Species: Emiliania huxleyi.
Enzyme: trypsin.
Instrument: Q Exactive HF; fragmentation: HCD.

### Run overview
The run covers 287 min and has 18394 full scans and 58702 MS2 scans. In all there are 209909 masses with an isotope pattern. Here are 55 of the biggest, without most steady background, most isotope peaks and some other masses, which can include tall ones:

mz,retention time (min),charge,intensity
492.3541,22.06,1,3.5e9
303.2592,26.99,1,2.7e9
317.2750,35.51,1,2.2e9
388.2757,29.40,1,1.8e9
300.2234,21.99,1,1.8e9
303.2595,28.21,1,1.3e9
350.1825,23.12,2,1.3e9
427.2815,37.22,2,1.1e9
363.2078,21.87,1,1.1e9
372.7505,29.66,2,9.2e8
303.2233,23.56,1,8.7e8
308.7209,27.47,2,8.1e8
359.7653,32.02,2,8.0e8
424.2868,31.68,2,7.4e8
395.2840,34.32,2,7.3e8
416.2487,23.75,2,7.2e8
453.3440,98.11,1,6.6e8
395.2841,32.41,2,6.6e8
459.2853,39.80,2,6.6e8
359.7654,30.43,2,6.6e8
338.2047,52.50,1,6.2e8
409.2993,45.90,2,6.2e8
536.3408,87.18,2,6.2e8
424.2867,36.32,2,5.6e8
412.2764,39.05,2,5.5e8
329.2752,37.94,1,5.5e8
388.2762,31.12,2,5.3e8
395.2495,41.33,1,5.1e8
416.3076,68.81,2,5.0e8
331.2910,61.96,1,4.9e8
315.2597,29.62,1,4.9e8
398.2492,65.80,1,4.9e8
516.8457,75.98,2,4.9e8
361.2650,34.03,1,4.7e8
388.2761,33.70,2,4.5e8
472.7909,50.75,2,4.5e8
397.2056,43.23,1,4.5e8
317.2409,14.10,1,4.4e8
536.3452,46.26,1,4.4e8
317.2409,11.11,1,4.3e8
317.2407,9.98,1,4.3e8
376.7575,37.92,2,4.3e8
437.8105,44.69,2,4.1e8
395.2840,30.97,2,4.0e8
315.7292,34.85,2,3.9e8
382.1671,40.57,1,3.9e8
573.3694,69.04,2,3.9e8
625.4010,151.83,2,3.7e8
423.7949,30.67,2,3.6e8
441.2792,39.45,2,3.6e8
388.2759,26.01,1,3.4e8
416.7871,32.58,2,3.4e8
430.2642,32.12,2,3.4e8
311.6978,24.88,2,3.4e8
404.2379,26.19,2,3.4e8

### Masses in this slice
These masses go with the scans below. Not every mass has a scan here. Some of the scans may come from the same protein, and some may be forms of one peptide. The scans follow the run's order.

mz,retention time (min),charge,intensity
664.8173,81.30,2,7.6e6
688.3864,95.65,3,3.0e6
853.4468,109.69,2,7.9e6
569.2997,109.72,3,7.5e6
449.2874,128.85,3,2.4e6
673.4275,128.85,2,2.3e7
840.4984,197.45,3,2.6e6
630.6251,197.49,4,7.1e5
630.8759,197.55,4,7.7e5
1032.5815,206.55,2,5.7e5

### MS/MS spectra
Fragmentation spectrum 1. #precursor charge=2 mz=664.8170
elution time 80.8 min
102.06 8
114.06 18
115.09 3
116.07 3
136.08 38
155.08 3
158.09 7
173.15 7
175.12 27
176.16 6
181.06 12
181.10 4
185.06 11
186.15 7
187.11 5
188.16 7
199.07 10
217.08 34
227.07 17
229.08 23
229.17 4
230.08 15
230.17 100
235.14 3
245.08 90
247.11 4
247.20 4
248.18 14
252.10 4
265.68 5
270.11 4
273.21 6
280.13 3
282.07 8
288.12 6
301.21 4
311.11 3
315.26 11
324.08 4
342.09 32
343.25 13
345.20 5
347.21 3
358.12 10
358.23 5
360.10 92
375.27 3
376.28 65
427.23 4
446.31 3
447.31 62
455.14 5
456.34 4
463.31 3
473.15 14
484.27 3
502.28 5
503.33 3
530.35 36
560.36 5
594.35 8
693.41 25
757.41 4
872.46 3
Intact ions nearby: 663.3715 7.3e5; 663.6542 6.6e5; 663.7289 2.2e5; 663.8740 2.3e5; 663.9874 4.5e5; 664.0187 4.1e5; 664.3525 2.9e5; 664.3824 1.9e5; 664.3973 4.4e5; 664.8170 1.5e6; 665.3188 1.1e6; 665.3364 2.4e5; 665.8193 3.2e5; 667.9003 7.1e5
Best match: [Acetyl]-ADEDVYM[Oxidation]AK[TMT6plex]
Probability: 99%
Runners-up: none
Source protein: 14-3-3 domain-containing protein (EHUX00137_LOCUS32440, A0A6U8JUE1)
Annotated peaks:
  102.06 immonium E
  114.06 b(1)
  136.08 immonium Y
  229.08 b(2)
  230.17 cleaved tag
  342.09 int. DED-H2O
  358.12 b(3)
  360.10 int. DED
  376.28 y(1)
  447.31 y(2)
  455.14 b(4)-H2O
  473.15 b(4)
  530.35 y(3)-CH4SO
  594.35 y(3)
  693.41 y(4)-CH4SO
  757.41 y(4)

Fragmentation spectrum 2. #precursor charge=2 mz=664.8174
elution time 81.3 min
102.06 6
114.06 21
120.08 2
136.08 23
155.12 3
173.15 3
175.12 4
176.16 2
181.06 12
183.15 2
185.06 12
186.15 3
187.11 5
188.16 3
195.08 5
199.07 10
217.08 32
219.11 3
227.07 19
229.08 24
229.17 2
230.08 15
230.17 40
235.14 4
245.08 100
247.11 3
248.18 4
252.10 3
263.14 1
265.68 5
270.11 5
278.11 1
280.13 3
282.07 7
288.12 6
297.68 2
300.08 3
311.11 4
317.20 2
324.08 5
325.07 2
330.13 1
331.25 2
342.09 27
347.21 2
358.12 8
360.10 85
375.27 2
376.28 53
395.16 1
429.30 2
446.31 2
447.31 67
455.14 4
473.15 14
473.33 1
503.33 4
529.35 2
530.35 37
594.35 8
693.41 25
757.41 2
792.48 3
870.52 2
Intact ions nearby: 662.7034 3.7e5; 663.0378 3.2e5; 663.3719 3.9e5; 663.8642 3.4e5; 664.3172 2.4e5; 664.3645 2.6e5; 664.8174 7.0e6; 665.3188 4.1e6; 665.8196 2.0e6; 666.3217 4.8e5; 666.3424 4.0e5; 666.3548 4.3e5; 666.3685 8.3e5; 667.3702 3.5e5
The same precursor as scan 1. Shared peaks include that scan's b(1), b(2), b(3), b(4), y(1), y(2), y(3) and y(4).
Best match: [Acetyl]-ADEDVYM[Oxidation]AK[TMT6plex]
Probability: 99%
Runners-up: none
Source protein: 14-3-3 domain-containing protein (EHUX00137_LOCUS32440, A0A6U8JUE1)
Annotated peaks:
  102.06 immonium E
  114.06 b(1)
  136.08 immonium Y
  229.08 b(2)
  230.17 cleaved tag
  330.13 a(3)
  342.09 int. DED-H2O
  358.12 b(3)
  360.10 int. DED
  376.28 y(1)
  429.30 y(2)-H2O
  447.31 y(2)
  455.14 b(4)-H2O
  473.15 b(4)
  530.35 y(3)-CH4SO
  594.35 y(3)
  693.41 y(4)-CH4SO
  757.41 y(4)
  792.48 y(5)-CH4SO

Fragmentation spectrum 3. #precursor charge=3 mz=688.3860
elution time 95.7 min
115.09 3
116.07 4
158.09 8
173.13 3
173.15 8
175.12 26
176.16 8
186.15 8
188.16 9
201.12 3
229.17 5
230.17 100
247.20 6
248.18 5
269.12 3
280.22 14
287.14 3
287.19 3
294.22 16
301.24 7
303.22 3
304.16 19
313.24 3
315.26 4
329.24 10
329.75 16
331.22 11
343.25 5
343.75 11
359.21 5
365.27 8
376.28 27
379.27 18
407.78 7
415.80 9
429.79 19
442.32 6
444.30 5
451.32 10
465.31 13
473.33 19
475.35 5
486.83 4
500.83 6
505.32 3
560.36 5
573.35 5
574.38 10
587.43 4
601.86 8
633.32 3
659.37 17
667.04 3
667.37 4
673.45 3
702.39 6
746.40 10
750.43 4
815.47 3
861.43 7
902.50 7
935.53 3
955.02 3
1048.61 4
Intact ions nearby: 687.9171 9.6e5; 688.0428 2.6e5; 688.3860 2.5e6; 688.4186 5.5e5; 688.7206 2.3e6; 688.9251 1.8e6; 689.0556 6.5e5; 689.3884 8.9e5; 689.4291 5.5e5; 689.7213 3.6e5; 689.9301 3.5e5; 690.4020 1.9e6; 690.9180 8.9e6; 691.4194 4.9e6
Best match: [TMT6plex]-K[TMT6plex]VATAASDDLSLEER
Probability: 99%
Runners-up: none
Source protein: 14-3-3 domain-containing protein (EHUX00137_LOCUS32440, A0A6U8JUE1)
Annotated peaks:
  158.09 y(1)-NH3
  175.12 y(1)
  230.17 cleaved tag
  287.14 y(2)-NH3
  294.22 b(1)²⁺
  304.16 y(2)
  343.75 b(2)²⁺
  379.27 b(3)²⁺
  429.79 b(4)²⁺
  465.31 b(5)²⁺
  500.83 b(6)²⁺
  587.43 b(1)
  601.86 b(8)²⁺
  633.32 y(5)
  659.37 b(9)²⁺
  746.40 y(6)
  750.43 b(11)-H2O²⁺
  861.43 y(7)

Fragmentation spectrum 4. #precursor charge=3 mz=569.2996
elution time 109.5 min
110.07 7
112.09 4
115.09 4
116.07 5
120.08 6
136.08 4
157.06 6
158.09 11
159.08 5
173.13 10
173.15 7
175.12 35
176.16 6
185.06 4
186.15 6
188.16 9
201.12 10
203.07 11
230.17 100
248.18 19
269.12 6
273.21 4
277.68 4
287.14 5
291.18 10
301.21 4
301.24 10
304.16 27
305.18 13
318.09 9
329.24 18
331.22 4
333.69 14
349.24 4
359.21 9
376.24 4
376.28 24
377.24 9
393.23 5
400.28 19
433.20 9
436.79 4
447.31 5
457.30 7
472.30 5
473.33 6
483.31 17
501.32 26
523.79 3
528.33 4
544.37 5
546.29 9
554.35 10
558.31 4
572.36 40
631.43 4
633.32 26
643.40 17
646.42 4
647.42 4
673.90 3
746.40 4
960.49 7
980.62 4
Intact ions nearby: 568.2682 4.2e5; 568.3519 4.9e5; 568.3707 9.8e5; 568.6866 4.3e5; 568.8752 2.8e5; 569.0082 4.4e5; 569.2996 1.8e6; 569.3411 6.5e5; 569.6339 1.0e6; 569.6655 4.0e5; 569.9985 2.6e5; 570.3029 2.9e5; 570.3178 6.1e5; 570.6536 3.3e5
Against scan 3, this peptide measures about 357.26 Da lighter. Shared peaks include scan 3's y(1), y(2), y(5) and y(6).
Best match: [TMT6plex]-VATAASDDLSLEER
Probability: 99%
Runners-up: none
Source protein: 14-3-3 domain-containing protein (EHUX00137_LOCUS32440, A0A6U8JUE1)
Annotated peaks:
  112.09 immonium R-NH3
  158.09 y(1)-NH3
  159.08 int. AS
  173.13 int. LS-CO
  175.12 y(1)
  185.06 int. SD-H2O
  201.12 int. LS
  203.07 int. SD
  230.17 cleaved tag
  287.14 y(2)-NH3
  301.24 a(1)
  304.16 y(2)
  318.09 int. SDD
  329.24 b(1)
  400.28 b(2)
  433.20 y(3)
  473.33 a(3)
  483.31 b(3)-H2O
  501.32 b(3)
  544.37 a(4)
  546.29 y(4)
  554.35 b(4)-H2O
  572.36 b(4)
  633.32 y(5)
  643.40 b(5)
  746.40 y(6)
  960.49 b(8)

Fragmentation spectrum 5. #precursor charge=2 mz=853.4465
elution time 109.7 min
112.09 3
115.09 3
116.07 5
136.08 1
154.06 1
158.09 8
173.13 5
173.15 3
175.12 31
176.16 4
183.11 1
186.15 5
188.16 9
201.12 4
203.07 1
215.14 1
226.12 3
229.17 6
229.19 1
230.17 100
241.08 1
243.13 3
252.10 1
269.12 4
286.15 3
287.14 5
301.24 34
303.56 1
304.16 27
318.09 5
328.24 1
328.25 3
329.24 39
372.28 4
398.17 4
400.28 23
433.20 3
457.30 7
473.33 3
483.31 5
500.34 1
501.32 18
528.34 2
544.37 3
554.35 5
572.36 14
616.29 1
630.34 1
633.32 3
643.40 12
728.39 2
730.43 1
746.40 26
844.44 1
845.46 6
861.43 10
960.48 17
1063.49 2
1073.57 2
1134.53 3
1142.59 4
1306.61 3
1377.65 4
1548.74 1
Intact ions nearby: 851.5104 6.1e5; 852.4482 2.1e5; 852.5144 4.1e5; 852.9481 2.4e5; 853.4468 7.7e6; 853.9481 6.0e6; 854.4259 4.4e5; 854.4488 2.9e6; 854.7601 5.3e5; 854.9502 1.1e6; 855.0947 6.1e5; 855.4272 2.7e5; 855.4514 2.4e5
Same neutral mass as scan 4, in a different charge state and at about the same time. Shared peaks include scan 4's b(4), b(5), b(8), y(1), y(2), y(3), y(5) and y(6).
Best match: [TMT6plex]-VATAASDDLSLEER
Probability: 99%
Runners-up: none
Source protein: 14-3-3 domain-containing protein (EHUX00137_LOCUS32440, A0A6U8JUE1)
Annotated peaks:
  112.09 immonium R-NH3
  158.09 y(1)-NH3
  173.13 int. LS-CO
  175.12 y(1)
  183.11 int. LS-H2O
  201.12 int. LS
  203.07 int. SD
  215.14 int. LE-CO
  230.17 cleaved tag
  243.13 int. LE
  286.15 y(2)-H2O
  287.14 y(2)-NH3
  301.24 a(1)
  304.16 y(2)
  318.09 int. SDD
  329.24 b(1)
  372.28 a(2)
  400.28 b(2)
  433.20 y(3)
  473.33 a(3)
  483.31 b(3)-H2O
  501.32 b(3)
  544.37 a(4)
  554.35 b(4)-H2O
  572.36 b(4)
  616.29 y(5)-NH3
  633.32 y(5)
  643.40 b(5)
  728.39 y(6)-H2O
  730.43 b(6)
  746.40 y(6)
  844.44 precursor-H2O²⁺
  845.46 b(7)
  861.43 y(7)
  960.48 b(8)
  1063.49 y(9)
  1073.57 b(9)
  1134.53 y(10)
  1142.59 b(10)-H2O
  1306.61 y(12)
  1377.65 y(13)

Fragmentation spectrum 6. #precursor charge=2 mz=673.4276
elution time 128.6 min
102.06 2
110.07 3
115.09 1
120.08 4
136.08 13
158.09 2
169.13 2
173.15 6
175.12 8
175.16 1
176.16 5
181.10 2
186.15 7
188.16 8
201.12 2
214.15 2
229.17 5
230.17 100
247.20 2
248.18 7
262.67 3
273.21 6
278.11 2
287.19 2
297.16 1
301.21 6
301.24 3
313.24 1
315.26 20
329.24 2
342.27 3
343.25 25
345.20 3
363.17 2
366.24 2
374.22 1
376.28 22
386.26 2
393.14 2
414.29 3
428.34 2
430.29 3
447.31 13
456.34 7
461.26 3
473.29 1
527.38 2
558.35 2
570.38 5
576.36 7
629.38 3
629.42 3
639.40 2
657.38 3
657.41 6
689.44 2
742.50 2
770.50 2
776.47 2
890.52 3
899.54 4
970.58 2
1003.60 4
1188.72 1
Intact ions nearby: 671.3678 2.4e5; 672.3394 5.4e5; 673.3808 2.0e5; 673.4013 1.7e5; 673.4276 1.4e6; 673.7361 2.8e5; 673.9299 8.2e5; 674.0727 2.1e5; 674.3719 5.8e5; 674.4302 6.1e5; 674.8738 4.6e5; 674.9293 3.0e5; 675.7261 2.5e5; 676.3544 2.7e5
Best match: [TMT6plex]-IINSIEAK[TMT6plex]
Probability: 99%
Runners-up: none
Source protein: 14-3-3 domain-containing protein (EHUX00137_LOCUS32440, A0A6U8JUE1)
Annotated peaks:
  102.06 immonium E
  230.17 cleaved tag
  315.26 a(1)
  343.25 b(1)
  376.28 y(1)
  428.34 a(2)
  430.29 y(2)-NH3
  447.31 y(2)
  456.34 b(2)
  558.35 y(3)-H2O
  570.38 b(3)
  576.36 y(3)
  629.42 a(4)
  639.40 b(4)-H2O
  657.41 b(4)
  689.44 y(4)
  742.50 a(5)
  770.50 b(5)
  776.47 y(5)
  890.52 y(6)
  899.54 b(6)
  970.58 b(7)
  1003.60 y(7)

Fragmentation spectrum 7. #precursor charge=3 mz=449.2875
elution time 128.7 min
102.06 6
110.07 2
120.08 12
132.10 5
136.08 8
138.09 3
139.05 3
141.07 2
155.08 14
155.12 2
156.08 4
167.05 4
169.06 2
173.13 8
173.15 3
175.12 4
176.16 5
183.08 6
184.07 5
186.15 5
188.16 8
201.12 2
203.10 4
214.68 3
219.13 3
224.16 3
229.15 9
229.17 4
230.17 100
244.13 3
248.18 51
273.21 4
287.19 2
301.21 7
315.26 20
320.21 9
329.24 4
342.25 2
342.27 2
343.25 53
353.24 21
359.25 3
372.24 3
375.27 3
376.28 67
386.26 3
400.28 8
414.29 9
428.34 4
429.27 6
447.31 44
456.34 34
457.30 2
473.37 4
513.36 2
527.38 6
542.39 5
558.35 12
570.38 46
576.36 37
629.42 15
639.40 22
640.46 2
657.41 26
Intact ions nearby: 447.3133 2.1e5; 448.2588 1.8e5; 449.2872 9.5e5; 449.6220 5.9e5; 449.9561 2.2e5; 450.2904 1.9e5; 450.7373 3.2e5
The same neutral mass as scan 6, at another charge and at about the same time. Recurring here: scan 6's b(1), b(2), b(3), b(4), y(1), y(2) and y(3).
Best match: [TMT6plex]-IINSIEAK[TMT6plex]
Probability: 99%
Runners-up: none
Source protein: 14-3-3 domain-containing protein (EHUX00137_LOCUS32440, A0A6U8JUE1)
Annotated peaks:
  102.06 immonium E
  173.13 int. SI-CO
  201.12 int. SI
  224.16 y(2)²⁺
  230.17 cleaved tag
  315.26 a(1)
  343.25 b(1)
  359.25 y(1)-NH3
  376.28 y(1)
  428.34 a(2)
  447.31 y(2)
  456.34 b(2)
  542.39 a(3)
  558.35 y(3)-H2O
  570.38 b(3)
  576.36 y(3)
  629.42 a(4)
  639.40 b(4)-H2O
  657.41 b(4)

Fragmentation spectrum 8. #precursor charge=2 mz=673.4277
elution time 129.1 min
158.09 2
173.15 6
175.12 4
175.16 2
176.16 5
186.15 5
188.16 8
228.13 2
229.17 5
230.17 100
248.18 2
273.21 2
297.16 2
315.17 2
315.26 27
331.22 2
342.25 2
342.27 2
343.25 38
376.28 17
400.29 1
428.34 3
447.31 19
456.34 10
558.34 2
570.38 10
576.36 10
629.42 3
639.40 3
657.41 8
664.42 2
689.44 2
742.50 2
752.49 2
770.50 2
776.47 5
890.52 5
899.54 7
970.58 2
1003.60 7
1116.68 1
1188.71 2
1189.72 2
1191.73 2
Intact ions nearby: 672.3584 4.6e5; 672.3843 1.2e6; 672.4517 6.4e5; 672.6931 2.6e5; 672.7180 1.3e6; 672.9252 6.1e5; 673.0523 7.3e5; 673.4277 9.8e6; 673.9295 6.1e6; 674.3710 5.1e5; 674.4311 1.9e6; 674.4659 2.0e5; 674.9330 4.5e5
The same neutral mass as scan 7, at another charge and at about the same time. Shared peaks include that scan's b(1), b(2), b(3), b(4), y(1), y(2) and y(3).
Best match: [TMT6plex]-IINSIEAK[TMT6plex]
Probability: 99%
Runners-up: none
Source protein: 14-3-3 domain-containing protein (EHUX00137_LOCUS32440, A0A6U8JUE1)
Annotated peaks:
  228.13 int. IN
  230.17 cleaved tag
  297.16 int. INS-H2O
  315.17 int. INS
  315.26 a(1)
  343.25 b(1)
  376.28 y(1)
  428.34 a(2)
  447.31 y(2)
  456.34 b(2)
  558.34 y(3)-H2O
  570.38 b(3)
  576.36 y(3)
  629.42 a(4)
  639.40 b(4)-H2O
  657.41 b(4)
  664.42 precursor-H2O²⁺
  689.44 y(4)
  742.50 a(5)
  752.49 b(5)-H2O
  770.50 b(5)
  776.47 y(5)
  890.52 y(6)
  899.54 b(6)
  970.58 b(7)
  1003.60 y(7)

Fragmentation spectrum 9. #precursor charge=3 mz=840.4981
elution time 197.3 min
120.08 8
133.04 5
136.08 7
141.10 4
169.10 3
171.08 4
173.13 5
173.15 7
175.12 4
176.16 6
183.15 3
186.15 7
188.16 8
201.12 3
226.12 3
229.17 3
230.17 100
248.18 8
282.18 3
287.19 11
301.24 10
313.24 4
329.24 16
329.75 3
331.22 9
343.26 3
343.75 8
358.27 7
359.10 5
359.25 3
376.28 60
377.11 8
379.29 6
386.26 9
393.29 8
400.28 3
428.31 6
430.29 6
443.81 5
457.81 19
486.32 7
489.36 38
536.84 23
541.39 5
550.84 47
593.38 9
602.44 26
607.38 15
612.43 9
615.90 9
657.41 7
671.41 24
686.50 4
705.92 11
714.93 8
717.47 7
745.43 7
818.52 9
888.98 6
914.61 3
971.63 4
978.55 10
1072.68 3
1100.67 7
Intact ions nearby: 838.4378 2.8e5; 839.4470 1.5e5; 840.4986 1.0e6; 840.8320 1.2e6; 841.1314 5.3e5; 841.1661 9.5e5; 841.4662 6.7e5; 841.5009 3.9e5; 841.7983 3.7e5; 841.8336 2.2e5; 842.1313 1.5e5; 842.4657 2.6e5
Best match: [TMT6plex]-VK[TMT6plex]VEGELQSIC[Carbamidomethyl]TDILK[TMT6plex]
Probability: 99%
Runners-up: none
Source protein: 14-3-3 domain-containing protein (EHUX00137_LOCUS32440, A0A6U8JUE1)
Annotated peaks:
  133.04 immonium C(cam)
  173.13 int. SI-CO
  201.12 int. SI
  230.17 cleaved tag
  301.24 a(1)
  329.24 b(1)
  343.75 b(2)²⁺
  358.27 y(1)-H2O
  359.10 int. C[Carbamidomethyl]TD-H2O
  359.25 y(1)-NH3
  376.28 y(1)
  377.11 int. C[Carbamidomethyl]TD
  393.29 b(3)²⁺
  457.81 b(4)²⁺
  486.32 b(5)²⁺
  489.36 y(2)
  550.84 b(6)²⁺
  602.44 y(3)
  607.38 b(7)²⁺
  671.41 b(8)²⁺
  686.50 b(2)
  705.92 b(9)-H2O²⁺
  714.93 b(9)²⁺
  717.47 y(4)
  818.52 y(5)
  914.61 b(4)
  971.63 b(5)
  978.55 y(6)
  1072.68 a(6)
  1100.67 b(6)

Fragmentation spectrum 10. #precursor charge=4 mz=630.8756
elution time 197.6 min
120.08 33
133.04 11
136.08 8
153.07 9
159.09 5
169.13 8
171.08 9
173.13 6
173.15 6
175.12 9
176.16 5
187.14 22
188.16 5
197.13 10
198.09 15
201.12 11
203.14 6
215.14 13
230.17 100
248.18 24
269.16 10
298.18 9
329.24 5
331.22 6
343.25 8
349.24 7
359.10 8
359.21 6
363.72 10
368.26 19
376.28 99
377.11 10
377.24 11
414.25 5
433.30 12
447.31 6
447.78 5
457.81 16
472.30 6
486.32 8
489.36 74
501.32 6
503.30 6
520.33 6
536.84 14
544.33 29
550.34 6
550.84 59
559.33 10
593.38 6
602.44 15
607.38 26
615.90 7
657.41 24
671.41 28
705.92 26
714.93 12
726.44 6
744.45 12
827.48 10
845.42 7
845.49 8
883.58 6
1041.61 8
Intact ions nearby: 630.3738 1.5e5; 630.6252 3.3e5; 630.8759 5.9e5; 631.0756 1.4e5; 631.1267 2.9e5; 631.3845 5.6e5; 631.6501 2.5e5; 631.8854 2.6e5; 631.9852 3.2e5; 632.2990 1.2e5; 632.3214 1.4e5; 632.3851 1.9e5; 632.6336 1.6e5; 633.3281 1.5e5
Best match: [TMT6plex]-VK[TMT6plex]VEGELQSIC[Carbamidomethyl]TDILK[TMT6plex] via the M+1 peak
Probability: 99%
Runners-up: none
Source protein: 14-3-3 domain-containing protein (EHUX00137_LOCUS32440, A0A6U8JUE1)
Annotated peaks:
  133.04 immonium C(cam)
  230.17 cleaved tag
  329.24 b(1)
  359.10 int. C[Carbamidomethyl]TD-H2O
  376.28 y(1)
  377.11 int. C[Carbamidomethyl]TD
  457.81 b(4)²⁺
  486.32 b(5)²⁺
  489.36 y(2)
  550.84 b(6)²⁺
  602.44 y(3)
  607.38 b(7)²⁺
  671.41 b(8)²⁺
  705.92 b(9)-H2O²⁺
  714.93 b(9)²⁺

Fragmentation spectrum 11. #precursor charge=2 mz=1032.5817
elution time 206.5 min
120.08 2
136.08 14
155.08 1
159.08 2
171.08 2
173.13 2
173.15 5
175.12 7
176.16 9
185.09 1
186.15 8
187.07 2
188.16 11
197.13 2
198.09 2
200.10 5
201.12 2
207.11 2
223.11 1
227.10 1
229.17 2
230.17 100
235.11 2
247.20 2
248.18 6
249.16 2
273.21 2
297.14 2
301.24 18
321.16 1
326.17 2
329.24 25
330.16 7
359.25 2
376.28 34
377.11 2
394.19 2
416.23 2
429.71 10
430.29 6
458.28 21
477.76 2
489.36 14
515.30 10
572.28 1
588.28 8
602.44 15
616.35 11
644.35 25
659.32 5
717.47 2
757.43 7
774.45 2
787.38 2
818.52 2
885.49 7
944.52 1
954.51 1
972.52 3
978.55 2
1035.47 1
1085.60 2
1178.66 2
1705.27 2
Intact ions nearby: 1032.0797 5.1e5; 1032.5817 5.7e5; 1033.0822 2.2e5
Best match: [TMT6plex]-VEGELQSIC[Carbamidomethyl]TDILK[TMT6plex] via the M+1 peak
Probability: 99%
Runners-up: none
Source protein: 14-3-3 domain-containing protein (EHUX00137_LOCUS32440, A0A6U8JUE1)
Annotated peaks:
  159.08 int. EG-CO
  173.13 int. SI-CO
  187.07 int. EG
  201.12 int. SI
  230.17 cleaved tag
  301.24 a(1)
  329.24 b(1)
  330.16 int. TDI
  359.25 y(1)-NH3
  376.28 y(1)
  377.11 int. C[Carbamidomethyl]TD
  430.29 a(2)
  458.28 b(2)
  489.36 y(2)
  515.30 b(3)
  602.44 y(3)
  616.35 a(4)
  644.35 b(4)
  717.47 y(4)
  757.43 b(5)
  818.52 y(5)
  885.49 b(6)
  954.51 b(7)-H2O
  972.52 b(7)
  978.55 y(6)
  1085.60 b(8)
  1178.66 y(8)

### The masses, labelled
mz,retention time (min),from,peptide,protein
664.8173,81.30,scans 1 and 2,[Acetyl]-ADEDVYM[Oxidation]AK[TMT6plex],14-3-3 domain-containing protein (A0A6U8JUE1)
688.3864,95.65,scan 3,[TMT6plex]-K[TMT6plex]VATAASDDLSLEER,14-3-3 domain-containing protein (A0A6U8JUE1)
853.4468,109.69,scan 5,[TMT6plex]-VATAASDDLSLEER,14-3-3 domain-containing protein (A0A6U8JUE1)
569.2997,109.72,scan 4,[TMT6plex]-VATAASDDLSLEER,14-3-3 domain-containing protein (A0A6U8JUE1)
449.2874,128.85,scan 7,[TMT6plex]-IINSIEAK[TMT6plex],14-3-3 domain-containing protein (A0A6U8JUE1)
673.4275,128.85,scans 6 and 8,[TMT6plex]-IINSIEAK[TMT6plex],14-3-3 domain-containing protein (A0A6U8JUE1)
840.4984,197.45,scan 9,[TMT6plex]-VK[TMT6plex]VEGELQSIC[Carbamidomethyl]TDILK[TMT6plex],14-3-3 domain-containing protein (A0A6U8JUE1)
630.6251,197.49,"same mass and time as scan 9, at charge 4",[TMT6plex]-VK[TMT6plex]VEGELQSIC[Carbamidomethyl]TDILK[TMT6plex],14-3-3 domain-containing protein (A0A6U8JUE1)
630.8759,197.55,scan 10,[TMT6plex]-VK[TMT6plex]VEGELQSIC[Carbamidomethyl]TDILK[TMT6plex] via the M+1 peak,14-3-3 domain-containing protein (A0A6U8JUE1)
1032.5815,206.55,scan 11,[TMT6plex]-VEGELQSIC[Carbamidomethyl]TDILK[TMT6plex] via the M+1 peak,14-3-3 domain-containing protein (A0A6U8JUE1)

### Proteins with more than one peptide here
- Scans 1, 2, 3, 4, 5, 6, 7, 8, 9, 10 and 11: 6 peptides of 14-3-3 domain-containing protein (EHUX00137_LOCUS32440, A0A6U8JUE1). These scans cover residues 2-10, 27-41, 61-68 and 85-100 of its 240 residues.